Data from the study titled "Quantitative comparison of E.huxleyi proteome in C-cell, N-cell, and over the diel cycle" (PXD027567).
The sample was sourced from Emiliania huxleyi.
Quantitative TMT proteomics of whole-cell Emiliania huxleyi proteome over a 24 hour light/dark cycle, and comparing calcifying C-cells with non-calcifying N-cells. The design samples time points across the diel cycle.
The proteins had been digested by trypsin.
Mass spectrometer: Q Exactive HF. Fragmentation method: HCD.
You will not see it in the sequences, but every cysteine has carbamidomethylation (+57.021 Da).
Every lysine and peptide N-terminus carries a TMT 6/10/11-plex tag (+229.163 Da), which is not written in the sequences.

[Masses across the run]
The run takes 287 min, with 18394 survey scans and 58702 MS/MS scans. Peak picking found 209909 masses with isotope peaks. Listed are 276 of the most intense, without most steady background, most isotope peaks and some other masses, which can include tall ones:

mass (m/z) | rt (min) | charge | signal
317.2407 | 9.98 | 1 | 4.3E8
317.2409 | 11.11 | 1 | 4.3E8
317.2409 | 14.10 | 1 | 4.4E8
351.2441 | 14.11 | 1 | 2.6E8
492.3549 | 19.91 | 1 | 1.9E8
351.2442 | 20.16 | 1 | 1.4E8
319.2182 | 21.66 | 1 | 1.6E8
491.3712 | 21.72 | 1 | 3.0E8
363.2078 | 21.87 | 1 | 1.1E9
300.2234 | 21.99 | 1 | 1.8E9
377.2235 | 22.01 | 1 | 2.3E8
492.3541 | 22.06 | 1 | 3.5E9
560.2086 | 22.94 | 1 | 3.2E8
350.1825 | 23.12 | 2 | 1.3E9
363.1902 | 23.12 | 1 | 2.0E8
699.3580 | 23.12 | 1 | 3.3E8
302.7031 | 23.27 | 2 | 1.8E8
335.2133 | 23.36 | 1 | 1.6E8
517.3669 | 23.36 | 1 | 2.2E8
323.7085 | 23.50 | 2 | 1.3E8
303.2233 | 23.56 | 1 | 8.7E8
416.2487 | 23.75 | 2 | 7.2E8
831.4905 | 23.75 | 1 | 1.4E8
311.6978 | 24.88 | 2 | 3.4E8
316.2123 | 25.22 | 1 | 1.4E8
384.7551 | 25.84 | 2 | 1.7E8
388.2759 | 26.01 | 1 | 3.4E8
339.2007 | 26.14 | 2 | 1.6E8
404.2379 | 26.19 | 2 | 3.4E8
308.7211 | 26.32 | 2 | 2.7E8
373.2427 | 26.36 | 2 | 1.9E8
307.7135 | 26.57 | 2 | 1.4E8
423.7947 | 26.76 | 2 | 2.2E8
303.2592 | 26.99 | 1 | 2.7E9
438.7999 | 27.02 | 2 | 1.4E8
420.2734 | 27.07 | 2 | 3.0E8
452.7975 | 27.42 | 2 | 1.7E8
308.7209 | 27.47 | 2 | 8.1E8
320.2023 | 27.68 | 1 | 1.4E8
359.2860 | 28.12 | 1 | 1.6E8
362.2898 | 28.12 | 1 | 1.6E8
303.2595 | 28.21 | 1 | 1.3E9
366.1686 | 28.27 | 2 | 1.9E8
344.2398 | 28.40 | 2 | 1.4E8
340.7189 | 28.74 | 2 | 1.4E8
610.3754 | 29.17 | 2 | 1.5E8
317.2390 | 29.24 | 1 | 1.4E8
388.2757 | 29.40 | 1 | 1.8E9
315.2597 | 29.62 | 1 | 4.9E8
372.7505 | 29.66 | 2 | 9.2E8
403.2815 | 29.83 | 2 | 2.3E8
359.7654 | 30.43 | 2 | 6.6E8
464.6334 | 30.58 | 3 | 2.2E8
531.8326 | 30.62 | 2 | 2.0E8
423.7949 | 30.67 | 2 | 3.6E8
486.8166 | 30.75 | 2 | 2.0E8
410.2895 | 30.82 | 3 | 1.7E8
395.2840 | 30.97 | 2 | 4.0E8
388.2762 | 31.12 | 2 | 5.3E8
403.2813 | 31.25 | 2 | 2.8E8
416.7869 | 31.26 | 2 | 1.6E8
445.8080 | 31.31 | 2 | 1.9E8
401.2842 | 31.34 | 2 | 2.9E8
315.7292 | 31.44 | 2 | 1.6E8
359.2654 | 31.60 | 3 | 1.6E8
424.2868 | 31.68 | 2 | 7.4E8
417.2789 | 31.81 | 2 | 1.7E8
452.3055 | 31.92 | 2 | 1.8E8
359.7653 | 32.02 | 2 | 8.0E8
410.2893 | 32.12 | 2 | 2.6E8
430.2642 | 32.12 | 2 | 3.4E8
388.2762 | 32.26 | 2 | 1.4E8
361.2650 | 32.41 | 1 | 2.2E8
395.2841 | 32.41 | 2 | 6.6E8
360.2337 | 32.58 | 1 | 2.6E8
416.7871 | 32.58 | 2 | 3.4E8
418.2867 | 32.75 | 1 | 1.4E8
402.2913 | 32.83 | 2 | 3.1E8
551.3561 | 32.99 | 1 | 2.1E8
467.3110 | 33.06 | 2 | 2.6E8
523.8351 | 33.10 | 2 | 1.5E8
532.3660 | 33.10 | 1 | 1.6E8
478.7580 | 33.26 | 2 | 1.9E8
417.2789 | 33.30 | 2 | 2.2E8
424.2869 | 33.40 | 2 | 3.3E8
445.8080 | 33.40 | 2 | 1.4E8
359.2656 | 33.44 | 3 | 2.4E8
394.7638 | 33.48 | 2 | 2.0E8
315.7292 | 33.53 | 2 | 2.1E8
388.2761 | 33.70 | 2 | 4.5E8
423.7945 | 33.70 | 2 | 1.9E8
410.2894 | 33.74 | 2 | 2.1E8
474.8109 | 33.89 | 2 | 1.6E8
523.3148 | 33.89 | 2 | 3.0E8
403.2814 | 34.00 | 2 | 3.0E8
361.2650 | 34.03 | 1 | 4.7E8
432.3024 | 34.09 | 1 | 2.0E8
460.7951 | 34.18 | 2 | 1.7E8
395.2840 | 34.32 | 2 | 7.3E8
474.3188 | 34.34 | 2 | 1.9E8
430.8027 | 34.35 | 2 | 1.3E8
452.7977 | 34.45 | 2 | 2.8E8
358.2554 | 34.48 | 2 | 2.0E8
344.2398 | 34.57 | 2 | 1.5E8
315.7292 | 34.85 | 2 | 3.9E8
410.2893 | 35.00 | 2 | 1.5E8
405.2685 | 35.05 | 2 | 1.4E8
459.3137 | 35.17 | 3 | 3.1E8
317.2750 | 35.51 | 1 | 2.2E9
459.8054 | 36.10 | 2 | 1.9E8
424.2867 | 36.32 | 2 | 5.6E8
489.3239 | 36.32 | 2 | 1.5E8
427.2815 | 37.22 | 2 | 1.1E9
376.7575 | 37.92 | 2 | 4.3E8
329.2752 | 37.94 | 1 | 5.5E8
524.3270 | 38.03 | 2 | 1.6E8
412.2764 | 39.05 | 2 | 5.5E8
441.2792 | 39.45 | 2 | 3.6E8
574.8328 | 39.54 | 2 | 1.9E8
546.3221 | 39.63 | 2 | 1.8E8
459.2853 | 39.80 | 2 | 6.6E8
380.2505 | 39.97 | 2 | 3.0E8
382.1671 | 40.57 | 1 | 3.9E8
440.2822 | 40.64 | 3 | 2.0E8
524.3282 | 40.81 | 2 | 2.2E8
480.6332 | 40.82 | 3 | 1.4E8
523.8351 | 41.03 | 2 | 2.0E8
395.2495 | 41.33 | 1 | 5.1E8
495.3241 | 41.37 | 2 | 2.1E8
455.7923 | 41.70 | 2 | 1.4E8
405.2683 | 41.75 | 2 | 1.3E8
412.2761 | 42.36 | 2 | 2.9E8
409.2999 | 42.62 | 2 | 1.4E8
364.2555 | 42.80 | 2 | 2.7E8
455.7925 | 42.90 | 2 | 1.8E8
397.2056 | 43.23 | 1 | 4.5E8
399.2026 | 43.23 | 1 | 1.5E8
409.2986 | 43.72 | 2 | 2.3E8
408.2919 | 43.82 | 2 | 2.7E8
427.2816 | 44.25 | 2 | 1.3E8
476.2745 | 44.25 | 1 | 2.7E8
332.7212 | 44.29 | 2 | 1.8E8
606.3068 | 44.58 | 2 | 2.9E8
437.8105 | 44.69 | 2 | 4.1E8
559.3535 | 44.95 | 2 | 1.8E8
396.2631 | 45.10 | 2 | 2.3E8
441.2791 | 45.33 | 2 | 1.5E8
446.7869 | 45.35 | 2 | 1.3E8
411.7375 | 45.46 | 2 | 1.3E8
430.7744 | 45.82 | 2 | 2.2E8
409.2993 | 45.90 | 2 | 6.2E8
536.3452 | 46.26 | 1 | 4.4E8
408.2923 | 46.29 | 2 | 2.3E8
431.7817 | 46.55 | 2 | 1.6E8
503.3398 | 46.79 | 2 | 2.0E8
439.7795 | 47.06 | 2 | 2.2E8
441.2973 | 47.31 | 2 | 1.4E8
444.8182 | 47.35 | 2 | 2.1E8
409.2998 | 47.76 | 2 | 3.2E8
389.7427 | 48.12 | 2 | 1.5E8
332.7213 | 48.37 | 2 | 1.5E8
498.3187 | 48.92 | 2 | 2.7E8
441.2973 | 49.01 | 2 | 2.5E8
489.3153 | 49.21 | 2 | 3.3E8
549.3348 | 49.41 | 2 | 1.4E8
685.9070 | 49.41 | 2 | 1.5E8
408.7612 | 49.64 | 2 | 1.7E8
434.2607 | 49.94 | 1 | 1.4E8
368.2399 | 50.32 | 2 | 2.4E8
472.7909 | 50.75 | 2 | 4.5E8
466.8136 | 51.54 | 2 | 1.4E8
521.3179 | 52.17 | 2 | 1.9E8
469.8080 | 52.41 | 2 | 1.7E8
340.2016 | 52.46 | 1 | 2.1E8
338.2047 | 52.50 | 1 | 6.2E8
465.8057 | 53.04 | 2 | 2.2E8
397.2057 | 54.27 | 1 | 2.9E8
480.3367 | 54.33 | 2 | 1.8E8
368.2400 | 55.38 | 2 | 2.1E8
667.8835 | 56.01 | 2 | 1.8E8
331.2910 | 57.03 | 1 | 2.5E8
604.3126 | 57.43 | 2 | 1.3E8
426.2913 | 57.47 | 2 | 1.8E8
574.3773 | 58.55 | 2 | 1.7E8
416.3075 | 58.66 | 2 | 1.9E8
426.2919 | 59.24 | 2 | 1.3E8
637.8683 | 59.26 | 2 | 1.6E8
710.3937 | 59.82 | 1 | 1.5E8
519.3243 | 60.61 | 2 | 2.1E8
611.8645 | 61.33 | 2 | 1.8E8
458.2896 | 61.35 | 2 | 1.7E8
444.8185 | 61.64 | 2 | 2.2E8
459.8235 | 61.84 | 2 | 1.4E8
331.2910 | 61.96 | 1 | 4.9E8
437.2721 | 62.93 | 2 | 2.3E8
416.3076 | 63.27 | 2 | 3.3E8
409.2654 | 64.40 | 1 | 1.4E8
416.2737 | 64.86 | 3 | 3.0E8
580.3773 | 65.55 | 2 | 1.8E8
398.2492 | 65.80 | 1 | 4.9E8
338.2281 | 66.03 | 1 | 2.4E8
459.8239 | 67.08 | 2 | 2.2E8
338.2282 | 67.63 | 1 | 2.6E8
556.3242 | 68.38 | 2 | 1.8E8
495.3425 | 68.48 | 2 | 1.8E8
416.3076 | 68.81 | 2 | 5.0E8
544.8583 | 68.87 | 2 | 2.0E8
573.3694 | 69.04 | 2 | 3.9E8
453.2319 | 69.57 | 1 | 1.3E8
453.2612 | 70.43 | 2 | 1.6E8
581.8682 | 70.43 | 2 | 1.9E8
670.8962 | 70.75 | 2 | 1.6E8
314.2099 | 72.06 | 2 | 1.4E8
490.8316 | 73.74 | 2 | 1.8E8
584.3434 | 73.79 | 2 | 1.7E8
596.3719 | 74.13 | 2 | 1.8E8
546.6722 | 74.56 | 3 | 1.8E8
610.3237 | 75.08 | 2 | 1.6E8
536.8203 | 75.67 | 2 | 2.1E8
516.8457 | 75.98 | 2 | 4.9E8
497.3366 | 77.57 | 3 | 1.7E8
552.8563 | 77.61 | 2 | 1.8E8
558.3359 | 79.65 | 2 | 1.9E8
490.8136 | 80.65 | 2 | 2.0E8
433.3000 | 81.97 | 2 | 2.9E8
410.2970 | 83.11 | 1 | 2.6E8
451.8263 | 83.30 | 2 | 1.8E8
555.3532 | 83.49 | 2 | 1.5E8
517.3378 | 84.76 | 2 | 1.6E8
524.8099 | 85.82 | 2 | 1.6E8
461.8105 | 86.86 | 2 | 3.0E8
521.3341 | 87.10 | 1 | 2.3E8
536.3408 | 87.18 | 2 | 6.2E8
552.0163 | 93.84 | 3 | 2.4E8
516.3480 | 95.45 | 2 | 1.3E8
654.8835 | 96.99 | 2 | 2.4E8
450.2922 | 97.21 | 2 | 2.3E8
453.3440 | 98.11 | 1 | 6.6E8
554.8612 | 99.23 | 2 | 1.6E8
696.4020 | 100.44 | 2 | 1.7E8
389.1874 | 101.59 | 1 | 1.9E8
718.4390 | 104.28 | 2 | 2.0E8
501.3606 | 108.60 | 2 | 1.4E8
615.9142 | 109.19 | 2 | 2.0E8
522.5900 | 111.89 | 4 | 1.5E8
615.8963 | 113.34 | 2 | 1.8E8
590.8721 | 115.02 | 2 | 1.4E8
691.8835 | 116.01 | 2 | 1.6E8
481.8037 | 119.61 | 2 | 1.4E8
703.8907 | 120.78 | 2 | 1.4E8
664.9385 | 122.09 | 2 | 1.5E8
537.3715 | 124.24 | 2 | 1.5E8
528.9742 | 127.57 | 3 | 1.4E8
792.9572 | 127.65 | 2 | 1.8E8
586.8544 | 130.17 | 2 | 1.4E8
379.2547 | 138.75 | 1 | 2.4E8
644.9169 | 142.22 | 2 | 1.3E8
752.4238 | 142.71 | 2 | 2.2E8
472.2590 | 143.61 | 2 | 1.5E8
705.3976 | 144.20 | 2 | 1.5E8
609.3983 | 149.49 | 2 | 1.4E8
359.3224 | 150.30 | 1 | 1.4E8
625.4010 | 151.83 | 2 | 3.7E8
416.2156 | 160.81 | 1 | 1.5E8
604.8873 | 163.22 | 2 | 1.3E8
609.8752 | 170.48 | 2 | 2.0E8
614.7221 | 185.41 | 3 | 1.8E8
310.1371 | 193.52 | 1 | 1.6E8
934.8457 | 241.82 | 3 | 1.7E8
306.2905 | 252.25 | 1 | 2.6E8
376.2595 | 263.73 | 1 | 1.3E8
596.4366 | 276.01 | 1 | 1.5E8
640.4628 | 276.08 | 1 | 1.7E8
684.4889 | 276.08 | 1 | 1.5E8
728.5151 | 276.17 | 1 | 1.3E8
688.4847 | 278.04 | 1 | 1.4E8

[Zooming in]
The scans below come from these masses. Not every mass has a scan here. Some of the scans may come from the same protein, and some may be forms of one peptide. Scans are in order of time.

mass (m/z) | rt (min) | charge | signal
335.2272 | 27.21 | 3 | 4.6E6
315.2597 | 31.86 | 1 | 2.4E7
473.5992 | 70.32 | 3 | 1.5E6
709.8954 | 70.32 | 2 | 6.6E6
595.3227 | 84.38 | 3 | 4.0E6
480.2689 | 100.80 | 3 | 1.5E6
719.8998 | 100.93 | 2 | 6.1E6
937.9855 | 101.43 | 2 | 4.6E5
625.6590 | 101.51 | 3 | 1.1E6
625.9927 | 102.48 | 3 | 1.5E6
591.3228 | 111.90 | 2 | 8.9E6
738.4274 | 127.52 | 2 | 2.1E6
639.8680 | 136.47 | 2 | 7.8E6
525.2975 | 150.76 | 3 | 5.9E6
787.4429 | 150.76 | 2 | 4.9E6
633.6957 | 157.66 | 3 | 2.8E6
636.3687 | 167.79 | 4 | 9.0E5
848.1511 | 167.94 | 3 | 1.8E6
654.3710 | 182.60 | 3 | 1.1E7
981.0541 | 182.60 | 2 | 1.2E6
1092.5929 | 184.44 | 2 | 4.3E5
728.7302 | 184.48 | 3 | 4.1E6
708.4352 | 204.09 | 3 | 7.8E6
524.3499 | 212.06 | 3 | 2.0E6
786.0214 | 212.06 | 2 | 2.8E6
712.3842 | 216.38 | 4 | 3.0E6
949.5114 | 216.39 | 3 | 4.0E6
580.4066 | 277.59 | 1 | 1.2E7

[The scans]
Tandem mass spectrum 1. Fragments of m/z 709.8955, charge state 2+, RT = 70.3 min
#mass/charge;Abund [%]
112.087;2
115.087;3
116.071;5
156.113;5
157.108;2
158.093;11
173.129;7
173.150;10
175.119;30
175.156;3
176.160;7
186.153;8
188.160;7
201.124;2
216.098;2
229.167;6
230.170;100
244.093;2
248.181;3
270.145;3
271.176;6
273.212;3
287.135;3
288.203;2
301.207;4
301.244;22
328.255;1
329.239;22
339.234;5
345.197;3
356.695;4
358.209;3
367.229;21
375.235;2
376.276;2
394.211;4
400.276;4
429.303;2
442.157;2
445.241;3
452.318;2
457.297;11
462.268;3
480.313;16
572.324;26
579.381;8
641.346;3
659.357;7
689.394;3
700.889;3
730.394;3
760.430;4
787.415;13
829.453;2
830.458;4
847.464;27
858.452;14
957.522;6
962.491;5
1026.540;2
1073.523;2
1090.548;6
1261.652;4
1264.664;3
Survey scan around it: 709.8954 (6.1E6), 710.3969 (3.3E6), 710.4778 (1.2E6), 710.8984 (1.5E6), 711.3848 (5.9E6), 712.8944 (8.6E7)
Candidates, best first:
1. VQDSAGAVSSLR, 0.99
From: Tic110 (Tic110, R1ELU4)
Fragment ions:
m/z 112.09: immonium R-NH3
m/z 157.11: y1-H2O
m/z 158.09: y1-NH3
m/z 173.13: int SL-CO
m/z 175.12: y1
m/z 201.12: int SL
m/z 216.10: int SAG
m/z 230.17: cleaved tag
m/z 244.09: int QD
m/z 271.18: y2-NH3
m/z 287.14: int SAGA
m/z 288.20: y2
m/z 301.24: a1
m/z 329.24: b1
m/z 345.20: y7++
m/z 358.21: y3-NH3
m/z 375.24: y3
m/z 429.30: a2
m/z 445.24: y4-NH3
m/z 457.30: b2
m/z 462.27: y4
m/z 572.32: b3
m/z 641.35: b4-H2O
m/z 659.36: b4
m/z 689.39: y7
m/z 700.89: precursor-H2O++
m/z 730.39: b5
m/z 760.43: y8
m/z 787.42: b6
m/z 829.45: y9-H2O
m/z 830.46: a7
m/z 847.46: y9
m/z 858.45: b7
m/z 957.52: b8
m/z 962.49: y10
m/z 1026.54: b9-H2O
m/z 1073.52: y11-NH3
m/z 1090.55: y11

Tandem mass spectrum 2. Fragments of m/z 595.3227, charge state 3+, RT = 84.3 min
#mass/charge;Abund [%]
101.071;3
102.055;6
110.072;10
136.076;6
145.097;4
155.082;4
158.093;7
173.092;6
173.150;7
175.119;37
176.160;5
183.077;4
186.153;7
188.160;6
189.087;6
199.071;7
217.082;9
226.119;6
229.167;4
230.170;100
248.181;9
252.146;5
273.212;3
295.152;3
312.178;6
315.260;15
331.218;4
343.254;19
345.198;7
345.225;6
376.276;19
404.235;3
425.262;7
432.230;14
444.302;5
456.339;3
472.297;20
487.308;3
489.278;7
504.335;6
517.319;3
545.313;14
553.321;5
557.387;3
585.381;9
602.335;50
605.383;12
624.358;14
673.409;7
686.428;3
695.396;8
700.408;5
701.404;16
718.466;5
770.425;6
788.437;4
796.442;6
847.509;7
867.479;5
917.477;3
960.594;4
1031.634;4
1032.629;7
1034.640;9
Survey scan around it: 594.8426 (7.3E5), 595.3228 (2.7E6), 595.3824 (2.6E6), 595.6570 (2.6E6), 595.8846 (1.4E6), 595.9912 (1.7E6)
Candidates, best first:
1. DSLGVSEATAAQLHR, 0.99
From: Tic110 (Tic110, R1ELU4)
Fragment ions:
m/z 101.07: immonium Q
m/z 102.06: immonium E
m/z 110.07: immonium H
m/z 158.09: y1-NH3
m/z 175.12: y1
m/z 230.17: cleaved tag
m/z 295.15: y2-NH3
m/z 312.18: y2
m/z 345.20: b1
m/z 404.24: a2
m/z 425.26: y3
m/z 432.23: b2
m/z 517.32: a3
m/z 545.31: b3
m/z 553.32: y4
m/z 602.34: b4
m/z 624.36: y5
m/z 673.41: a5
m/z 695.40: y6
m/z 701.40: b5
m/z 770.43: b6-H2O
m/z 788.44: b6
m/z 796.44: y7
m/z 867.48: y8
m/z 917.48: b7

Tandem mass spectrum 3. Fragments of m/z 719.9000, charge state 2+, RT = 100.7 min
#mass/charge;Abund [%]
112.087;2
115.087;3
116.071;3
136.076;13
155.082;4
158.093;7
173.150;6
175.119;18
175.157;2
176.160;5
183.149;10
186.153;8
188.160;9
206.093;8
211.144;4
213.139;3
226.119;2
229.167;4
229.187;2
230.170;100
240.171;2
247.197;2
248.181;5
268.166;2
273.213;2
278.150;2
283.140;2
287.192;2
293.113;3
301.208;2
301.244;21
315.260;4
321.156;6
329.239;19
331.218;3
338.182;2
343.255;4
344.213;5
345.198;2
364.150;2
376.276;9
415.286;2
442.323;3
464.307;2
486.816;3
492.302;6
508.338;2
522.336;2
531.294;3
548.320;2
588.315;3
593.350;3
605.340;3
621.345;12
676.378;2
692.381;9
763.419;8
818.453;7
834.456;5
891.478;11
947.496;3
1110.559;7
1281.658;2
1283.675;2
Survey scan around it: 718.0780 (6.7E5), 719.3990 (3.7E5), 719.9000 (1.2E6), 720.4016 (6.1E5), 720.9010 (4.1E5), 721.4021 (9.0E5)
Candidates, best first:
1. VYEAAAGPIYR, 0.99
From: Tic110 (Tic110, R1ELU4)
Fragment ions:
m/z 112.09: immonium R-NH3
m/z 136.08: immonium Y
m/z 155.08: int GP
m/z 158.09: y1-NH3
m/z 175.12: y1
m/z 183.15: int PI-CO
m/z 211.14: int PI
m/z 226.12: int AGP
m/z 230.17: cleaved tag
m/z 268.17: int GPI
m/z 293.11: int YE
m/z 301.24: a1
m/z 321.16: y2-NH3
m/z 329.24: b1
m/z 338.18: y2
m/z 364.15: int YEA
m/z 464.31: a2
m/z 492.30: b2
m/z 531.29: y4-NH3
m/z 548.32: y4
m/z 588.32: y5-NH3
m/z 593.35: a3
m/z 605.34: y5
m/z 621.35: b3
m/z 676.38: y6
m/z 692.38: b4
m/z 763.42: b5
m/z 818.45: y8
m/z 834.46: b6
m/z 891.48: b7
m/z 947.50: y9
m/z 1110.56: y10

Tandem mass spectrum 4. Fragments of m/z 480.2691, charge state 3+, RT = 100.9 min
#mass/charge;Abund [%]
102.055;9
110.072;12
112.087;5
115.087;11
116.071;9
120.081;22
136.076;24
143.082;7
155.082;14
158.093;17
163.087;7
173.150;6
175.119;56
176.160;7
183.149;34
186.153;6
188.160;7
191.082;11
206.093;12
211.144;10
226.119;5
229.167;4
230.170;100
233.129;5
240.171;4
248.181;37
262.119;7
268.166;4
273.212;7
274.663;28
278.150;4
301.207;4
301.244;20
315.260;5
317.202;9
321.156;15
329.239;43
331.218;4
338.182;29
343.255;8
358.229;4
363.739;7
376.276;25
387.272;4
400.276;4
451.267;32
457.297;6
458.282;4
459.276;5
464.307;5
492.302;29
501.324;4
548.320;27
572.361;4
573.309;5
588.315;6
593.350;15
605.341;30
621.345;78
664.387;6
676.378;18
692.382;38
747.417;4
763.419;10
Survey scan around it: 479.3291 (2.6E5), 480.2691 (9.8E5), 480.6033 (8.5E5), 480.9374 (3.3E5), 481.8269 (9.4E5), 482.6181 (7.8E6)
The same neutral mass as scan 3, at another charge and at about the same time. Shared peaks include scan 3's b3, b4, b5, y1, y2, y4, y5 and y6.
Candidates, best first:
1. VYEAAAGPIYR, 0.99
From: Tic110 (Tic110, R1ELU4)
Fragment ions:
m/z 102.06: immonium E
m/z 112.09: immonium R-NH3
m/z 115.09: int AA-CO
m/z 136.08: immonium Y
m/z 143.08: int AA
m/z 155.08: int GP
m/z 158.09: y1-NH3
m/z 175.12: y1
m/z 183.15: int PI-CO
m/z 211.14: int PI
m/z 226.12: int AGP
m/z 230.17: cleaved tag
m/z 268.17: int GPI
m/z 274.66: y4++
m/z 301.24: a1
m/z 321.16: y2-NH3
m/z 329.24: b1
m/z 338.18: y2
m/z 451.27: y3
m/z 464.31: a2
m/z 492.30: b2
m/z 548.32: y4
m/z 588.32: y5-NH3
m/z 593.35: a3
m/z 605.34: y5
m/z 621.35: b3
m/z 664.39: a4
m/z 676.38: y6
m/z 692.38: b4
m/z 747.42: y7
m/z 763.42: b5

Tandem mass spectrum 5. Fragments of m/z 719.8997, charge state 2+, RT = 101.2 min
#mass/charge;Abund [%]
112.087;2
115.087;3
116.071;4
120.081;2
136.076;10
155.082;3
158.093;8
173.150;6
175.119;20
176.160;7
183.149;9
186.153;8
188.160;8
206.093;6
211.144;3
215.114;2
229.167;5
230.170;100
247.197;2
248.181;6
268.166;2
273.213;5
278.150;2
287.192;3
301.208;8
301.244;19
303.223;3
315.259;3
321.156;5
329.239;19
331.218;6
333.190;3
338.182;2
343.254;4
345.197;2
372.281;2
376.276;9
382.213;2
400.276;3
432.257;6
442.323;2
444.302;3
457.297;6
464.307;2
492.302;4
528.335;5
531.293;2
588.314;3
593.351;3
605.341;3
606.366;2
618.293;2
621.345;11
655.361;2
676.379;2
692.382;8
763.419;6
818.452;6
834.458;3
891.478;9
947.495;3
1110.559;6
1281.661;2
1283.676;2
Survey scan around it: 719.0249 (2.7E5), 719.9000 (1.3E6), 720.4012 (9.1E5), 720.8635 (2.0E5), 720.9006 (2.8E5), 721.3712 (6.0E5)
The same precursor as scan 3. Recurring here: scan 3's b7, y1, y2, y5, y6, y8, y9 and y10.
Candidates, best first:
1. VYEAAAGPIYR, 0.99
From: Tic110 (Tic110, R1ELU4)
Fragment ions:
m/z 112.09: immonium R-NH3
m/z 136.08: immonium Y
m/z 158.09: y1-NH3
m/z 175.12: y1
m/z 230.17: cleaved tag
m/z 268.17: int GPI
m/z 301.24: a1
m/z 321.16: y2-NH3
m/z 329.24: b1
m/z 338.18: y2
m/z 464.31: a2
m/z 492.30: b2
m/z 531.29: y4-NH3
m/z 588.31: y5-NH3
m/z 593.35: a3
m/z 605.34: y5
m/z 621.35: b3
m/z 676.38: y6
m/z 692.38: b4
m/z 763.42: b5
m/z 818.45: y8
m/z 834.46: b6
m/z 891.48: b7
m/z 947.50: y9
m/z 1110.56: y10

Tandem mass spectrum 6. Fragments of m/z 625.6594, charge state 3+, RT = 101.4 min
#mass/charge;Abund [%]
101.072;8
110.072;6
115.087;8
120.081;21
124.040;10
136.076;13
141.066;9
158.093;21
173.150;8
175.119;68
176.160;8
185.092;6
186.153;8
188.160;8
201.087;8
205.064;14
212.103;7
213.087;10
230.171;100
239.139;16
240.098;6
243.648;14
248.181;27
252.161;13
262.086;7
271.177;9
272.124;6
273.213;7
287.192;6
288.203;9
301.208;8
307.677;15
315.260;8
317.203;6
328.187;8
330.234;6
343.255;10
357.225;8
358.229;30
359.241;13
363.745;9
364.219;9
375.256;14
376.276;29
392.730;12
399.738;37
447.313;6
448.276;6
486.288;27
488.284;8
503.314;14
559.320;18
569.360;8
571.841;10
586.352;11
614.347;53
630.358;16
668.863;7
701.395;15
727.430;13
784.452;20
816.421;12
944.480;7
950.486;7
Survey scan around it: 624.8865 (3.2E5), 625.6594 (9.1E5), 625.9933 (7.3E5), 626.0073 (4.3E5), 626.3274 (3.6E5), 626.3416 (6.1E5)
Candidates, best first:
1. QQQLGM(+15.99)GADAAAEALR, 0.99
From: Tic110 (Tic110, R1ELU4)
Fragment ions:
m/z 101.07: immonium Q
m/z 158.09: y1-NH3
m/z 175.12: y1
m/z 230.17: cleaved tag
m/z 262.09: int GM(+15.99)G
m/z 271.18: y2-NH3
m/z 272.12: int AAE
m/z 288.20: y2
m/z 330.23: a1
m/z 358.23: b1
m/z 359.24: y3
m/z 486.29: b2
m/z 488.28: y4
m/z 559.32: y5
m/z 586.35: a3
m/z 614.35: b3
m/z 630.36: y6
m/z 701.40: y7
m/z 727.43: b4
m/z 784.45: b5
m/z 816.42: y8
m/z 944.48: y10

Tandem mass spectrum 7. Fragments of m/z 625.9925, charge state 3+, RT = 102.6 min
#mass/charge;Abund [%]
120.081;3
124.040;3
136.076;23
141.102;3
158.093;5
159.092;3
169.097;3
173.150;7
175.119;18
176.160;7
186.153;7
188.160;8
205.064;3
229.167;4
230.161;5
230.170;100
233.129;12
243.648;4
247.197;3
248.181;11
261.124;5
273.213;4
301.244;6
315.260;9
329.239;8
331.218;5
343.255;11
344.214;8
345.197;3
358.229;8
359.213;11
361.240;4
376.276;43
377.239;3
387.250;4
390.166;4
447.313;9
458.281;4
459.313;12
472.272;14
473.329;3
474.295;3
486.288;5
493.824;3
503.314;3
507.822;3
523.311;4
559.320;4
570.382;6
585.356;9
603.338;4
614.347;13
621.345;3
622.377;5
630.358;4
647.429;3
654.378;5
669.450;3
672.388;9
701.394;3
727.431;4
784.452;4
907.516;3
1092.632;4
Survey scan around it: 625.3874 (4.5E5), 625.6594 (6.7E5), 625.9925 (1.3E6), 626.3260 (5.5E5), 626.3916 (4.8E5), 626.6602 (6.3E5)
Candidates, best first:
1. QQQLGM(+15.99)GADAAAEALR at M+1, 0.90
From: Tic110 (Tic110, R1ELU4)
Fragment ions:
m/z 158.09: y1-NH3
m/z 175.12: y1
m/z 230.17: cleaved tag
m/z 358.23: b1
m/z 486.29: b2
m/z 559.32: y5
m/z 614.35: b3
m/z 630.36: y6
m/z 701.39: y7
m/z 727.43: b4
m/z 784.45: b5

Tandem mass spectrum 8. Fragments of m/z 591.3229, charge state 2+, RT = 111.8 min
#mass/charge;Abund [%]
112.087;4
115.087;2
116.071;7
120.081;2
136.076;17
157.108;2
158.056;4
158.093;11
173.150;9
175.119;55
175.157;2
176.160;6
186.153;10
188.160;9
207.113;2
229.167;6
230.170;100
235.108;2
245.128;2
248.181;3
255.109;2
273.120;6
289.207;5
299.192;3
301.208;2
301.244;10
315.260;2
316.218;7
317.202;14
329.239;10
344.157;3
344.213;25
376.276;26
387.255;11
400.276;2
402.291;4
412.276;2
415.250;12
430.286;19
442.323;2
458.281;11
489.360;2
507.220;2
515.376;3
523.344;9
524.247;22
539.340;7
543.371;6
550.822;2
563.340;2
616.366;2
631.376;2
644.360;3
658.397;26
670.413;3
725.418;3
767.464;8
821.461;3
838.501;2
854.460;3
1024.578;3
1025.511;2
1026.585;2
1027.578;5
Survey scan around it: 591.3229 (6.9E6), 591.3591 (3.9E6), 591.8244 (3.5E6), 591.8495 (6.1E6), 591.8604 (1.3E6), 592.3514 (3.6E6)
Candidates, best first:
1. SLLDYADR, 0.99
From: Tic110 (Tic110, R1ELU4)
Fragment ions:
m/z 112.09: immonium R-NH3
m/z 136.08: immonium Y
m/z 157.11: y1-H2O
m/z 158.09: y1-NH3
m/z 175.12: y1
m/z 230.17: cleaved tag
m/z 273.12: y2-NH3
m/z 289.21: a1
m/z 317.20: b1
m/z 344.16: y3-NH3
m/z 402.29: a2
m/z 412.28: b2-H2O
m/z 430.29: b2
m/z 507.22: y4-NH3
m/z 515.38: a3
m/z 524.25: y4
m/z 543.37: b3
m/z 658.40: b4
m/z 821.46: b5

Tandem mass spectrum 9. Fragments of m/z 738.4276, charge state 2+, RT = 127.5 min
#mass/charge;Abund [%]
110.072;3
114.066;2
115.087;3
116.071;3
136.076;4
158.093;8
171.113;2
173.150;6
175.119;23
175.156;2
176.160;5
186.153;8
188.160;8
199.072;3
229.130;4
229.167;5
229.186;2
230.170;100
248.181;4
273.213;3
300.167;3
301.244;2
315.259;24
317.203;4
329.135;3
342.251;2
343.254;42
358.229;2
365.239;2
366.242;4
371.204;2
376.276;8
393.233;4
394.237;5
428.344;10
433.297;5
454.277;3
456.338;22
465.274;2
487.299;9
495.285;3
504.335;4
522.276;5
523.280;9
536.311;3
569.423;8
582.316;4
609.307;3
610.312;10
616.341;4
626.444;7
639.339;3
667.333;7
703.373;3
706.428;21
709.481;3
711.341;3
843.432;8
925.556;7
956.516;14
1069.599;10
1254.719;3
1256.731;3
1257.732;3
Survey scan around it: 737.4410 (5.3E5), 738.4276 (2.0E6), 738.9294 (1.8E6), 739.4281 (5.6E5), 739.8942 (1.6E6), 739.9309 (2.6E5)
Candidates, best first:
1. LILGM(+15.99)SEVAAAR, 0.99
From: Tic110 (Tic110, R1ELU4)
Fragment ions:
m/z 158.09: y1-NH3
m/z 175.12: y1
m/z 229.13: y2-NH3
m/z 230.17: cleaved tag
m/z 300.17: y3-NH3
m/z 315.26: a1
m/z 343.25: b1
m/z 371.20: y4-NH3
m/z 428.34: a2
m/z 456.34: b2
m/z 487.30: y5
m/z 569.42: b3
m/z 616.34: y6
m/z 626.44: b4
m/z 703.37: y7
m/z 706.43: precursor-CH4SO++
m/z 709.48: b5-CH4SO
m/z 843.43: y9-CH4SO
m/z 925.56: b7-CH4SO
m/z 956.52: y10-CH4SO
m/z 1069.60: y11-CH4SO

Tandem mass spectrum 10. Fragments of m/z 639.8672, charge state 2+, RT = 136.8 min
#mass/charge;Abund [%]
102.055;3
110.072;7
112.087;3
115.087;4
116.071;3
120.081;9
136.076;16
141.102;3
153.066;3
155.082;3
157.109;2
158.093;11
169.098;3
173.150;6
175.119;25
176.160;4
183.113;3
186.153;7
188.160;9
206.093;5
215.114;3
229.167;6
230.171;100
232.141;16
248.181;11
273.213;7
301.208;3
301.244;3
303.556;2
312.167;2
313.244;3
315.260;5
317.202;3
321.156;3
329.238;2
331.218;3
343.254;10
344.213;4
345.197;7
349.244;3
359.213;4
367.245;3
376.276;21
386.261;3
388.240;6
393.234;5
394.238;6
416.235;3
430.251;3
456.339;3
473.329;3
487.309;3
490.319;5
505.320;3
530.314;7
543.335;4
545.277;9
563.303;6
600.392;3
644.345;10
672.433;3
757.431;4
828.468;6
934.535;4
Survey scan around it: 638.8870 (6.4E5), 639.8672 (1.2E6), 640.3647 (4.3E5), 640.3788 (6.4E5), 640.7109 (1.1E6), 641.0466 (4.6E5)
Candidates, best first:
1. DAEVLALYR, 0.99
From: Tic110 (Tic110, R1ELU4)
Fragment ions:
m/z 102.06: immonium E
m/z 112.09: immonium R-NH3
m/z 136.08: immonium Y
m/z 157.11: y1-H2O
m/z 158.09: y1-NH3
m/z 175.12: y1
m/z 230.17: cleaved tag
m/z 317.20: a1
m/z 321.16: y2-NH3
m/z 345.20: b1
m/z 388.24: a2
m/z 416.24: b2
m/z 545.28: b3
m/z 644.35: b4
m/z 757.43: b5
m/z 828.47: b6
m/z 934.54: y8

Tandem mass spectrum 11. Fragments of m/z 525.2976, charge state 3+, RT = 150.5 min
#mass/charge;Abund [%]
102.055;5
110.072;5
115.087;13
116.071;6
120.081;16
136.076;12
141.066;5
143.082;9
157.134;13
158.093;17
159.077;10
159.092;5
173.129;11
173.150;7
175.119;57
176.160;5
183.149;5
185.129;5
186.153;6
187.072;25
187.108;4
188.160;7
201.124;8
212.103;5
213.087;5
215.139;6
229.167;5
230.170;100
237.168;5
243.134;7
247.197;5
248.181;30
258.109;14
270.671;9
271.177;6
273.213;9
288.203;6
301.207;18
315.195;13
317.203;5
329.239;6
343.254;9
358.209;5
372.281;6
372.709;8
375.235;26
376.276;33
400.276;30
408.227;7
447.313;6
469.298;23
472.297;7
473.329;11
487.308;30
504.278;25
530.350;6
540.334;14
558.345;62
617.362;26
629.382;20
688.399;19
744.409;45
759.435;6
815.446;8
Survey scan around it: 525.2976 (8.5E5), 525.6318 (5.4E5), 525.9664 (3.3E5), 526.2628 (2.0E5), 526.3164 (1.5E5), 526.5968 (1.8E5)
Candidates, best first:
1. AVSAADAAALESLR, 0.99
From: Tic110 (Tic110, R1ELU4)
Fragment ions:
m/z 102.06: immonium E
m/z 115.09: int AA-CO
m/z 141.07: int SA-H2O
m/z 143.08: int AA
m/z 157.13: int AL-CO
m/z 158.09: y1-NH3
m/z 159.08: int SA
m/z 173.13: int SL-CO
m/z 175.12: y1
m/z 185.13: int AL
m/z 187.07: int AD
m/z 187.11: int VS
m/z 201.12: int SL
m/z 215.14: int LE-CO
m/z 230.17: cleaved tag
m/z 243.13: int LE
m/z 258.11: int AAD
m/z 271.18: y2-NH3
m/z 273.21: a1
m/z 288.20: y2
m/z 301.21: b1
m/z 358.21: y3-NH3
m/z 372.28: a2
m/z 375.24: y3
m/z 400.28: b2
m/z 469.30: b3-H2O
m/z 487.31: b3
m/z 504.28: y4
m/z 530.35: a4
m/z 540.33: b4-H2O
m/z 558.35: b4
m/z 617.36: y5
m/z 629.38: b5
m/z 688.40: y6
m/z 744.41: b6
m/z 759.44: y7
m/z 815.45: b7

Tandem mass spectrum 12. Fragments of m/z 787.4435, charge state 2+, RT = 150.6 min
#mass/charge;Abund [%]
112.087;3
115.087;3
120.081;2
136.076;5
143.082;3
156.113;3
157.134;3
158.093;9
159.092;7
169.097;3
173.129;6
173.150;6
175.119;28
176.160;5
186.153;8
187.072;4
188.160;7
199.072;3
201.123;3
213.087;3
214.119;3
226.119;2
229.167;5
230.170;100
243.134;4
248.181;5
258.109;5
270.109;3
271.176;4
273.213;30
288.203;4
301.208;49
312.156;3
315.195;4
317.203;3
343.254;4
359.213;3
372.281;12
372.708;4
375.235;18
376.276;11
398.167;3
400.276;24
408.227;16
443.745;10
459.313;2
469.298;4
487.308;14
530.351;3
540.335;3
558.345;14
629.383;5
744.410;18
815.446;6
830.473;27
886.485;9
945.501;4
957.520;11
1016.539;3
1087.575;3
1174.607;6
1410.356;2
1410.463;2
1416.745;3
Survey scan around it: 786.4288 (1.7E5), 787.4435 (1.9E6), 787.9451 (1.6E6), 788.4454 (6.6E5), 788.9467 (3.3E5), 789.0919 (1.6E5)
Same neutral mass as scan 11, at another charge and at about the same time. Recurring here: that scan's b3, b4, b5, b6, b7, y1, y2 and y3.
Candidates, best first:
1. AVSAADAAALESLR, 0.99
From: Tic110 (Tic110, R1ELU4)
Fragment ions:
m/z 112.09: immonium R-NH3
m/z 115.09: int AA-CO
m/z 143.08: int AA
m/z 158.09: y1-NH3
m/z 173.13: int SL-CO
m/z 175.12: y1
m/z 187.07: int AD
m/z 201.12: int SL
m/z 214.12: int AAA
m/z 230.17: cleaved tag
m/z 243.13: int LE
m/z 258.11: int AAD
m/z 271.18: y2-NH3
m/z 273.21: a1
m/z 288.20: y2
m/z 301.21: b1
m/z 372.28: a2
m/z 375.24: y3
m/z 400.28: b2
m/z 459.31: a3
m/z 469.30: b3-H2O
m/z 487.31: b3
m/z 530.35: a4
m/z 540.34: b4-H2O
m/z 558.35: b4
m/z 629.38: b5
m/z 744.41: b6
m/z 815.45: b7
m/z 830.47: y8
m/z 886.49: b8
m/z 945.50: y9
m/z 957.52: b9
m/z 1016.54: y10
m/z 1087.58: y11
m/z 1174.61: y12

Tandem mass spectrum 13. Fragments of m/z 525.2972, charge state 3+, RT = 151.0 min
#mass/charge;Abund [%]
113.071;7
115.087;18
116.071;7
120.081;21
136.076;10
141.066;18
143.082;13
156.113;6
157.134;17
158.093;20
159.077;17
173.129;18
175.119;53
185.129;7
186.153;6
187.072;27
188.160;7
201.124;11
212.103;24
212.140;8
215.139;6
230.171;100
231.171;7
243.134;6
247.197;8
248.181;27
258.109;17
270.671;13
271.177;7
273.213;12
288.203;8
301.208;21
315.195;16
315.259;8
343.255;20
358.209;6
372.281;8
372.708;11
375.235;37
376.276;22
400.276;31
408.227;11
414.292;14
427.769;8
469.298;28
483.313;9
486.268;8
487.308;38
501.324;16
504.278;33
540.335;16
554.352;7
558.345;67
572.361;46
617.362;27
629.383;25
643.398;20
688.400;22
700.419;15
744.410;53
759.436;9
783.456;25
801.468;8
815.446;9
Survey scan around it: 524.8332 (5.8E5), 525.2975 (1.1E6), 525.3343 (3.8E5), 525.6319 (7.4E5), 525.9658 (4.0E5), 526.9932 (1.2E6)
The same precursor as scan 11. The peaks in common include scan 11's b7, y1, y2, y3, y4, y5, y6 and y7.
Candidates, best first:
1. AVSAADAAALESLR, 0.99
From: Tic110 (Tic110, R1ELU4)
Fragment ions:
m/z 115.09: int AA-CO
m/z 141.07: int SA-H2O
m/z 143.08: int AA
m/z 157.13: int AL-CO
m/z 158.09: y1-NH3
m/z 159.08: int SA
m/z 173.13: int SL-CO
m/z 175.12: y1
m/z 185.13: int AL
m/z 187.07: int AD
m/z 201.12: int SL
m/z 215.14: int LE-CO
m/z 230.17: cleaved tag
m/z 243.13: int LE
m/z 258.11: int AAD
m/z 271.18: y2-NH3
m/z 273.21: a1
m/z 288.20: y2
m/z 301.21: b1
m/z 358.21: y3-NH3
m/z 372.28: a2
m/z 375.24: y3
m/z 400.28: b2
m/z 469.30: b3-H2O
m/z 486.27: y4-H2O
m/z 487.31: b3
m/z 504.28: y4
m/z 540.34: b4-H2O
m/z 558.35: b4
m/z 617.36: y5
m/z 629.38: b5
m/z 688.40: y6
m/z 744.41: b6
m/z 759.44: y7
m/z 815.45: b7

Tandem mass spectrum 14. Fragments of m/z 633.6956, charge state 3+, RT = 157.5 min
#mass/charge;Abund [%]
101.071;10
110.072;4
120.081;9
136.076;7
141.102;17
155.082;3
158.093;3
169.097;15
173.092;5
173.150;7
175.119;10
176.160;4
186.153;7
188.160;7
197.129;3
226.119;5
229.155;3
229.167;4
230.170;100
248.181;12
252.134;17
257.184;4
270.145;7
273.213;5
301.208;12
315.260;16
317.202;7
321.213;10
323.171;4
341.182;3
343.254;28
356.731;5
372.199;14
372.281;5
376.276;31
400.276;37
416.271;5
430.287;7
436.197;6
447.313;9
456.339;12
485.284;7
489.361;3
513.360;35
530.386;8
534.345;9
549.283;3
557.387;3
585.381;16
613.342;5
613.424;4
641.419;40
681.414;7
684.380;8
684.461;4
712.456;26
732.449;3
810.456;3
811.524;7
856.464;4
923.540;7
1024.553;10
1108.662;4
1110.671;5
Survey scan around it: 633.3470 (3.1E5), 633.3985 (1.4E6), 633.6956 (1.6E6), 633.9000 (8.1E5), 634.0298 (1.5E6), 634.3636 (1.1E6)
Candidates, best first:
1. AVLQAVPATAAQLGGM(+15.99)R, 0.99
From: Tic110 (Tic110, R1ELU4)
Fragment ions:
m/z 101.07: immonium Q
m/z 158.09: y1-NH3
m/z 175.12: y1
m/z 230.17: cleaved tag
m/z 252.13: int PAT-H2O
m/z 270.15: int PAT
m/z 273.21: a1
m/z 301.21: b1
m/z 341.18: int PATA
m/z 372.20: y4-CH4SO
m/z 372.28: a2
m/z 400.28: b2
m/z 436.20: y4
m/z 485.28: y5-CH4SO
m/z 513.36: b3
m/z 549.28: y5
m/z 613.34: y6-CH4SO
m/z 613.42: a4
m/z 641.42: b4
m/z 684.38: y7-CH4SO
m/z 684.46: a5
m/z 712.46: b5
m/z 811.52: b6
m/z 856.46: y9-CH4SO
m/z 1024.55: y11-CH4SO
Probable co-eluting peptide: LLEFSAK, charge 2, m/z 633.40; its peaks: y1 376.28, y2 447.31, b2 456.34, y3 534.35, b3 585.38, y4 681.41, b4 732.45, y5 810.46, y6 923.54

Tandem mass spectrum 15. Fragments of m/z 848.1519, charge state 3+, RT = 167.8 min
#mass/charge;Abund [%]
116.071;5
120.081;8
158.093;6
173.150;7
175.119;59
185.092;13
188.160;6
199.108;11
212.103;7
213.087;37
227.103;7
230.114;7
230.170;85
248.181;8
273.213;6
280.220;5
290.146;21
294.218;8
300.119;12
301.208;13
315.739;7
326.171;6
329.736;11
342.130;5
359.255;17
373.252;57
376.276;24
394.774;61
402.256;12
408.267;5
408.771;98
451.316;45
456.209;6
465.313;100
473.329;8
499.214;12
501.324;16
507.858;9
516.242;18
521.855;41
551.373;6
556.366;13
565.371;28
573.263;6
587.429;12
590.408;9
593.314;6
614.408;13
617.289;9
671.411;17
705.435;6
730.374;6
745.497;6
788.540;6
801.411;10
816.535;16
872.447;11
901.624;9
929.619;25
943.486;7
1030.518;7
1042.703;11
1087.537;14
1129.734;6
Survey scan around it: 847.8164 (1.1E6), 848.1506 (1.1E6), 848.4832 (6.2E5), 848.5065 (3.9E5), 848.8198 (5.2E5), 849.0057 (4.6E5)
Candidates, best first:
1. KASALLSPDLGSAAALTPEDR at M+1, 0.99
From: Tic110 (Tic110, R1ELU4)
Fragment ions:
m/z 158.09: y1-NH3
m/z 175.12: y1
m/z 185.09: int SP
m/z 199.11: int TP
m/z 212.10: int ASA-H2O
m/z 213.09: int PD
m/z 227.10: int PE
m/z 230.11: int ASA
m/z 230.17: cleaved tag
m/z 290.15: y2
m/z 294.22: b1++
m/z 300.12: int SPD
m/z 326.17: int PDL
m/z 329.74: b2++
m/z 342.13: int PED
m/z 373.25: b3++
m/z 408.77: b4++
m/z 465.31: b5++
m/z 499.21: y4-NH3
m/z 516.24: y4
m/z 521.86: b6++
m/z 556.37: b7-H2O++
m/z 565.37: b7++
m/z 587.43: b1
m/z 617.29: y5
m/z 671.41: b9++
m/z 730.37: y6
m/z 745.50: b3
m/z 788.54: a4
m/z 801.41: y7
m/z 816.54: b4
m/z 872.45: y8
m/z 901.62: a5
m/z 929.62: b5
m/z 943.49: y9
m/z 1030.52: y10
m/z 1042.70: b6
m/z 1087.54: y11
m/z 1129.73: b7

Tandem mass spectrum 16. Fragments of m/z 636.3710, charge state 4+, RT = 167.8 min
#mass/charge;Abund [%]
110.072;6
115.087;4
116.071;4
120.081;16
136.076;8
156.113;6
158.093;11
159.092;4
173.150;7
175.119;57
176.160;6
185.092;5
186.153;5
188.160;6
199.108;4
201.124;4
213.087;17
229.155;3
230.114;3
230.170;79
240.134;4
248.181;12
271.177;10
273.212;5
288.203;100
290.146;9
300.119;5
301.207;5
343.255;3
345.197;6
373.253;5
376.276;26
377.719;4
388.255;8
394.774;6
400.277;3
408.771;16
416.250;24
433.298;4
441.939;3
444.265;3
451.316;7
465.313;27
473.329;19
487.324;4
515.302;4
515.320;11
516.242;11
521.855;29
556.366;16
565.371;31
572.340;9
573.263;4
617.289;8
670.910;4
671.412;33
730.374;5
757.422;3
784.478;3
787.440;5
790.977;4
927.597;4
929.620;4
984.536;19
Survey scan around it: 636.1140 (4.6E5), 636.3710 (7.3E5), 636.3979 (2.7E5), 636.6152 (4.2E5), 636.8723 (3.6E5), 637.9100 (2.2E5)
Candidates, best first:
1. KASALLSPDLGSAAALTPEDR at M+1, 0.90
From: Tic110 (Tic110, R1ELU4)
Fragment ions:
m/z 158.09: y1-NH3
m/z 175.12: y1
m/z 230.11: int ASA
m/z 230.17: cleaved tag
m/z 290.15: y2
m/z 300.12: int SPD
m/z 373.25: b3++
m/z 408.77: b4++
m/z 465.31: b5++
m/z 516.24: y4
m/z 521.86: b6++
m/z 556.37: b7-H2O++
m/z 565.37: b7++
m/z 617.29: y5
m/z 671.41: b9++
m/z 730.37: y6
m/z 790.98: b12-H2O++
m/z 929.62: b5

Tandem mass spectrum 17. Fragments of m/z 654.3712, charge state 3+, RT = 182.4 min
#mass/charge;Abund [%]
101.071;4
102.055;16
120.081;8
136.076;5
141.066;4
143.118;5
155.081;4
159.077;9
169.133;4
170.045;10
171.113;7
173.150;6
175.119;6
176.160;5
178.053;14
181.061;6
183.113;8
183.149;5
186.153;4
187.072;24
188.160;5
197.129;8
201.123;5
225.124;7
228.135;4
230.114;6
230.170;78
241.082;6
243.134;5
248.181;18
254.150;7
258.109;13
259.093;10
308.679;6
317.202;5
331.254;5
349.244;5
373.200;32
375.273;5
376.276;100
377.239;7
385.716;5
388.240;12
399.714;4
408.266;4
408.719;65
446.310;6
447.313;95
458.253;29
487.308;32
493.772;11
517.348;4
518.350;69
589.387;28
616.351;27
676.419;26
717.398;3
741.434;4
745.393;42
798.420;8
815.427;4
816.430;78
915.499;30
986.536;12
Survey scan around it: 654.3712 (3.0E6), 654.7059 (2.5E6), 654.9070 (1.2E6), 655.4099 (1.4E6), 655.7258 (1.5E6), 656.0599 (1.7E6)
Candidates, best first:
1. SAVEEAVAGELSAAAK, 0.99
From: Tic110 (Tic110, R1ELU4)
Fragment ions:
m/z 102.06: immonium E
m/z 141.07: int SA-H2O
m/z 143.12: int AV-CO
m/z 159.08: int SA
m/z 171.11: int AV
m/z 183.11: int LS-H2O
m/z 187.07: int GE
m/z 201.12: int LS
m/z 225.12: int EL-H2O
m/z 228.14: int VAG
m/z 230.11: int SAA
m/z 230.17: cleaved tag
m/z 241.08: int EE-H2O
m/z 243.13: int EL
m/z 258.11: int AGE
m/z 259.09: int EE
m/z 317.20: b1
m/z 376.28: y1
m/z 388.24: b2
m/z 447.31: y2
m/z 487.31: b3
m/z 518.35: y3
m/z 589.39: y4
m/z 616.35: b4
m/z 676.42: y5
m/z 717.40: a5
m/z 745.39: b5
m/z 798.42: b6-H2O
m/z 816.43: b6
m/z 915.50: b7
m/z 986.54: b8

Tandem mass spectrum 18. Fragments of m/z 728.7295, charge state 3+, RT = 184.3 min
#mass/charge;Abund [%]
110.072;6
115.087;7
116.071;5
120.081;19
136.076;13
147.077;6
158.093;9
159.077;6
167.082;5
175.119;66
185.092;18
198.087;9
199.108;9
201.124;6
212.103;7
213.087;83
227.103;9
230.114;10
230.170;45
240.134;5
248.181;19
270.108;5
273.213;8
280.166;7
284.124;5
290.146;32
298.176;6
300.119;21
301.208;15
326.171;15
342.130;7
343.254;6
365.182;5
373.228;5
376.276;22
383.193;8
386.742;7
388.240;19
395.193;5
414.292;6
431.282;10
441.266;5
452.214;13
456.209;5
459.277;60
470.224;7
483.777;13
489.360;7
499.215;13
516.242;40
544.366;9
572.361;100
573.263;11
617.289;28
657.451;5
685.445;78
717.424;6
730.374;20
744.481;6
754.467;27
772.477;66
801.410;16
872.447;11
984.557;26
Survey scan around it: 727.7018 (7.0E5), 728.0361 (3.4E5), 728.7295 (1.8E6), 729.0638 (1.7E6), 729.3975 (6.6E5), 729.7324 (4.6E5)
Candidates, best first:
1. ASALLSPDLGSAAALTPEDR, 0.99
From: Tic110 (Tic110, R1ELU4)
Fragment ions:
m/z 158.09: y1-NH3
m/z 159.08: int SA
m/z 167.08: int SP-H2O
m/z 175.12: y1
m/z 185.09: int SP
m/z 199.11: int TP
m/z 201.12: int LS
m/z 212.10: int SAA-H2O
m/z 213.09: int PD
m/z 227.10: int PE
m/z 230.11: int SAA
m/z 230.17: cleaved tag
m/z 273.21: a1
m/z 280.17: int LSP-H2O
m/z 290.15: y2
m/z 298.18: int LSP
m/z 300.12: int SPD
m/z 301.21: b1
m/z 326.17: int PDL
m/z 342.13: int PED
m/z 383.19: int PDLG
m/z 388.24: b2
m/z 431.28: a3
m/z 441.27: b3-H2O
m/z 459.28: b3
m/z 470.22: int PDLGS
m/z 499.22: y4-NH3
m/z 516.24: y4
m/z 544.37: a4
m/z 572.36: b4
m/z 617.29: y5
m/z 657.45: a5
m/z 685.45: b5
m/z 730.37: y6
m/z 744.48: a6
m/z 754.47: b6-H2O
m/z 772.48: b6
m/z 801.41: y7
m/z 872.45: y8
m/z 984.56: b8

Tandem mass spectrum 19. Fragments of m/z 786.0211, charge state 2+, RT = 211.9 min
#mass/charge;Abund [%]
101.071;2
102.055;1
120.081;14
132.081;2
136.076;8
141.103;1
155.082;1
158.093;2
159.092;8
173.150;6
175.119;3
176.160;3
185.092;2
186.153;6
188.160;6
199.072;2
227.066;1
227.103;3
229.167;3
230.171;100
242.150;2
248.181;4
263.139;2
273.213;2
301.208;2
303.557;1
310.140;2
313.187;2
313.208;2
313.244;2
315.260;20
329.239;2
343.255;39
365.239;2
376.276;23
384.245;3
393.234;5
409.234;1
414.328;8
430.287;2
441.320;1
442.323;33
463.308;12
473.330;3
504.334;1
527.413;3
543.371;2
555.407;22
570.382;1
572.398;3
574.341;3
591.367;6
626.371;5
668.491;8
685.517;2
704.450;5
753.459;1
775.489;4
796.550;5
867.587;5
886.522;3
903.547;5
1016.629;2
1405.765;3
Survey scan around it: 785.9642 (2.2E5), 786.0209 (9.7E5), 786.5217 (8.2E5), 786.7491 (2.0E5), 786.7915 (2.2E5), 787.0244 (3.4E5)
Candidates, best first:
1. LVLLQALQSK, 0.99
From: Tic110 (Tic110, R1ELU4)
Fragment ions:
m/z 101.07: immonium Q
m/z 230.17: cleaved tag
m/z 242.15: int LQ
m/z 313.19: int LQA
m/z 315.26: a1
m/z 343.26: b1
m/z 376.28: y1
m/z 414.33: a2
m/z 442.32: b2
m/z 463.31: y2
m/z 527.41: a3
m/z 555.41: b3
m/z 574.34: y3-NH3
m/z 591.37: y3
m/z 668.49: b4
m/z 704.45: y4
m/z 775.49: y5
m/z 796.55: b5
m/z 867.59: b6
m/z 886.52: y6-NH3
m/z 903.55: y6
m/z 1016.63: y7

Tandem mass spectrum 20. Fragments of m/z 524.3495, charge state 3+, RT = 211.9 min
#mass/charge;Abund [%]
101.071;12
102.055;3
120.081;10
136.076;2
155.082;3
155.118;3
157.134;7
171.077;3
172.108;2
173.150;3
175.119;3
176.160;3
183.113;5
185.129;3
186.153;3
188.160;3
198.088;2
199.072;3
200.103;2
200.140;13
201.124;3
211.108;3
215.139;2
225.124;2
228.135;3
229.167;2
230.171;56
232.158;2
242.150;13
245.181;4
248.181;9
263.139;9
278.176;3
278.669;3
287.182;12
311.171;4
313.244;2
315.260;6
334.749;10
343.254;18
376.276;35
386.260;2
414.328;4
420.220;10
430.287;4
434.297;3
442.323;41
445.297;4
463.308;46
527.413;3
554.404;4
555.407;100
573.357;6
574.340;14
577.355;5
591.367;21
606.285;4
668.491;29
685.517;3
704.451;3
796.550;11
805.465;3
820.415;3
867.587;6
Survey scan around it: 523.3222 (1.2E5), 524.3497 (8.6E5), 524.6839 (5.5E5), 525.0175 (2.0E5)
Same neutral mass as scan 19, in a different charge state and at about the same time. The peaks in common include scan 19's b3, b4, b5, b6, y1, y2, y3 and y4.
Candidates, best first:
1. LVLLQALQSK, 0.99
From: Tic110 (Tic110, R1ELU4)
Fragment ions:
m/z 101.07: immonium Q
m/z 157.13: int AL-CO
m/z 172.11: int QA-CO
m/z 185.13: int AL
m/z 200.10: int QA
m/z 230.17: cleaved tag
m/z 232.16: y2++
m/z 242.15: int LQ
m/z 287.18: y3-H2O++
m/z 315.26: a1
m/z 343.25: b1
m/z 376.28: y1
m/z 414.33: a2
m/z 442.32: b2
m/z 445.30: y2-H2O
m/z 463.31: y2
m/z 527.41: a3
m/z 555.41: b3
m/z 573.36: y3-H2O
m/z 574.34: y3-NH3
m/z 591.37: y3
m/z 668.49: b4
m/z 704.45: y4
m/z 796.55: b5
m/z 867.59: b6

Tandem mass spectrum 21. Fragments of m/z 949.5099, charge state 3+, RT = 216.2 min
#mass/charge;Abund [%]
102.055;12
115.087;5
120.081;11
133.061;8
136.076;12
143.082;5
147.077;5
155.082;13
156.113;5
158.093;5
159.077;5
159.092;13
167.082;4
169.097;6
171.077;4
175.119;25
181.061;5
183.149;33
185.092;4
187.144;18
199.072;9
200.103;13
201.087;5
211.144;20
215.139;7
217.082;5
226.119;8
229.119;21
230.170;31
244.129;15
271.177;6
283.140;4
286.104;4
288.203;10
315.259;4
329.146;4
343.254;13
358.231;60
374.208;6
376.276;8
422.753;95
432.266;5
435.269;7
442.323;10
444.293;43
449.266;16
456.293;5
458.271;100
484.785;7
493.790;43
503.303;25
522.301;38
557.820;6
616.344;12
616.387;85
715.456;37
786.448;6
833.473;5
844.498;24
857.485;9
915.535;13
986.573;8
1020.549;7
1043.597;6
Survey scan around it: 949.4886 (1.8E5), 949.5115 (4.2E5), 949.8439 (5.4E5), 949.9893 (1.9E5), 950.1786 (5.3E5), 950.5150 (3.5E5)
Candidates, best first:
1. TTALVEAAGAASESGAPLYAGIGDGVLR, 0.99
From: Tic110 (Tic110, R1ELU4)
Fragment ions:
m/z 102.06: immonium E
m/z 136.08: immonium Y
m/z 158.09: y1-NH3
m/z 175.12: y1
m/z 200.10: int AAG
m/z 226.12: int GAP
m/z 230.17: cleaved tag
m/z 271.18: y2-NH3
m/z 288.20: y2
m/z 329.15: int EAAG
m/z 374.21: int PLY
m/z 432.27: b2
m/z 444.29: y4
m/z 503.30: b3
m/z 616.34: y6
m/z 616.39: b4
m/z 715.46: b5
m/z 786.45: y8
m/z 844.50: b6
m/z 857.49: y9
m/z 915.54: b7
m/z 986.57: b8
m/z 1020.55: y10
m/z 1043.60: b9

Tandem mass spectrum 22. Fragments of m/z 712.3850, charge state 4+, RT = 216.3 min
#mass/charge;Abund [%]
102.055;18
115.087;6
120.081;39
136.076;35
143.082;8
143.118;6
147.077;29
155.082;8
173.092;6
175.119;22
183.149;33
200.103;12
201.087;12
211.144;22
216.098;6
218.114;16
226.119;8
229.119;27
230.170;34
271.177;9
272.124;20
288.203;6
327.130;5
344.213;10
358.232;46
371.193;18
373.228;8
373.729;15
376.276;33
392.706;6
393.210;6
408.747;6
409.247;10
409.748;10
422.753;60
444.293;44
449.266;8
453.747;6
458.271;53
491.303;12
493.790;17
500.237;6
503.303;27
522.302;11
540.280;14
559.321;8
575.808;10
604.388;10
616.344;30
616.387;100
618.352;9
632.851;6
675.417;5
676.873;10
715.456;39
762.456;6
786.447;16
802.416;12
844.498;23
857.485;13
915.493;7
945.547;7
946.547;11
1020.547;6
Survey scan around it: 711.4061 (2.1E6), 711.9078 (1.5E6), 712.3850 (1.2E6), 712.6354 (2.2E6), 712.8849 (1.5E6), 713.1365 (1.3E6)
The same neutral mass as scan 21, at another charge and at about the same time. The peaks in common include scan 21's b6, y1, y2, y4, y6, y8, y9 and y10.
Candidates, best first:
1. TTALVEAAGAASESGAPLYAGIGDGVLR, 0.90
From: Tic110 (Tic110, R1ELU4)
Fragment ions:
m/z 102.06: immonium E
m/z 136.08: immonium Y
m/z 175.12: y1
m/z 200.10: int AAG
m/z 216.10: int SGA
m/z 226.12: int GAP
m/z 230.17: cleaved tag
m/z 271.18: y2-NH3
m/z 272.12: int EAA
m/z 288.20: y2
m/z 371.19: int VEAA
m/z 444.29: y4
m/z 503.30: b3
m/z 559.32: y5
m/z 616.34: y6
m/z 616.39: b4
m/z 715.46: b5
m/z 786.45: y8
m/z 844.50: b6
m/z 857.49: y9
m/z 1020.55: y10

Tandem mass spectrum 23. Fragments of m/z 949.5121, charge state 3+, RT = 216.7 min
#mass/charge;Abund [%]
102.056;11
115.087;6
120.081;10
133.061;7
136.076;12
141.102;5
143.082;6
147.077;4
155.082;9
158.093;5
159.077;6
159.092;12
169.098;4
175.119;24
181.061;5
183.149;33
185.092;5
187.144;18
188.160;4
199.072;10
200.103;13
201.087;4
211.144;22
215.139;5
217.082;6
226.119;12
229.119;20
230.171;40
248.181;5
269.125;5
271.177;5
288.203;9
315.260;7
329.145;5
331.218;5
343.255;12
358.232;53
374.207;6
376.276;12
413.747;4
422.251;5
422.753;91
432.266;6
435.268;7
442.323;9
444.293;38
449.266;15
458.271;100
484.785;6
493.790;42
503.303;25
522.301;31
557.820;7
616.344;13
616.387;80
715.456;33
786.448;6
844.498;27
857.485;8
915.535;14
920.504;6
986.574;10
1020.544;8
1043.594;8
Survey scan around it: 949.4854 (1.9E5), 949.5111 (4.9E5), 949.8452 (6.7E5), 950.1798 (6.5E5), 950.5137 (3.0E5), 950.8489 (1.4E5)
Same neutral mass as scan 22, at another charge and at about the same time. Recurring here: scan 22's b6, y1, y2, y4, y6, y8, y9 and y10.
Candidates, best first:
1. TTALVEAAGAASESGAPLYAGIGDGVLR, 0.99
From: Tic110 (Tic110, R1ELU4)
Fragment ions:
m/z 102.06: immonium E
m/z 136.08: immonium Y
m/z 158.09: y1-NH3
m/z 175.12: y1
m/z 200.10: int AAG
m/z 226.12: int GAP
m/z 230.17: cleaved tag
m/z 271.18: y2-NH3
m/z 288.20: y2
m/z 329.15: int EAAG
m/z 331.22: b1
m/z 374.21: int PLY
m/z 432.27: b2
m/z 444.29: y4
m/z 503.30: b3
m/z 616.34: y6
m/z 616.39: b4
m/z 715.46: b5
m/z 786.45: y8
m/z 844.50: b6
m/z 857.49: y9
m/z 915.54: b7
m/z 986.57: b8
m/z 1020.54: y10
m/z 1043.59: b9

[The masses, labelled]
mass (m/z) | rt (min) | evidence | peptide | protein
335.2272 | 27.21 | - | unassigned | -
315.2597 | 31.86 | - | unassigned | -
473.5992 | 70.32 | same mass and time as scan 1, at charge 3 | VQDSAGAVSSLR | Tic110
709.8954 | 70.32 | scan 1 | VQDSAGAVSSLR | Tic110
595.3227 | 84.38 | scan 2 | DSLGVSEATAAQLHR | Tic110
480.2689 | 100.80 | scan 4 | VYEAAAGPIYR | Tic110
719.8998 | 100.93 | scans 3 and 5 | VYEAAAGPIYR | Tic110
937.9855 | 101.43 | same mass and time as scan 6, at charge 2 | QQQLGM(+15.99)GADAAAEALR | Tic110
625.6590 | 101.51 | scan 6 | QQQLGM(+15.99)GADAAAEALR | Tic110
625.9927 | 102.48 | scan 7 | QQQLGM(+15.99)GADAAAEALR at M+1 | Tic110
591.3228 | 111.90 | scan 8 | SLLDYADR | Tic110
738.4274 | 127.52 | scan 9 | LILGM(+15.99)SEVAAAR | Tic110
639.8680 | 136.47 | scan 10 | DAEVLALYR | Tic110
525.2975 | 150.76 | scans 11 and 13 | AVSAADAAALESLR | Tic110
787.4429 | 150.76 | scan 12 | AVSAADAAALESLR | Tic110
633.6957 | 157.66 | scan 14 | AVLQAVPATAAQLGGM(+15.99)R | Tic110
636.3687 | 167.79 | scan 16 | KASALLSPDLGSAAALTPEDR at M+1 | Tic110
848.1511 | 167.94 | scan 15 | KASALLSPDLGSAAALTPEDR at M+1 | Tic110
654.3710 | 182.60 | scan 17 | SAVEEAVAGELSAAAK | Tic110
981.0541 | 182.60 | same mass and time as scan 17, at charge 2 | SAVEEAVAGELSAAAK | Tic110
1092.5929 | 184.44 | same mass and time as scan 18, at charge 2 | ASALLSPDLGSAAALTPEDR | Tic110
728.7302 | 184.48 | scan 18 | ASALLSPDLGSAAALTPEDR | Tic110
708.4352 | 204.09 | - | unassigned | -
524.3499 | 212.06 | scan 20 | LVLLQALQSK | Tic110
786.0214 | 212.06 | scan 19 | LVLLQALQSK | Tic110
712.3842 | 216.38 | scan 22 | TTALVEAAGAASESGAPLYAGIGDGVLR | Tic110
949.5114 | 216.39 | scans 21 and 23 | TTALVEAAGAASESGAPLYAGIGDGVLR | Tic110
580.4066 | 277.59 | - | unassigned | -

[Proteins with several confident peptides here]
- Scans 1, 2, 3, 4, 5, 6, 7, 8, 9, 10, 11, 12, 13, 14, 15, 16, 17, 18, 19, 20, 21, 22 and 23: 14 peptides of Tic110 (Tic110, R1ELU4). These scans cover residues 293-324, 330-350, 410-425 and 445-564 of its 1064 residues.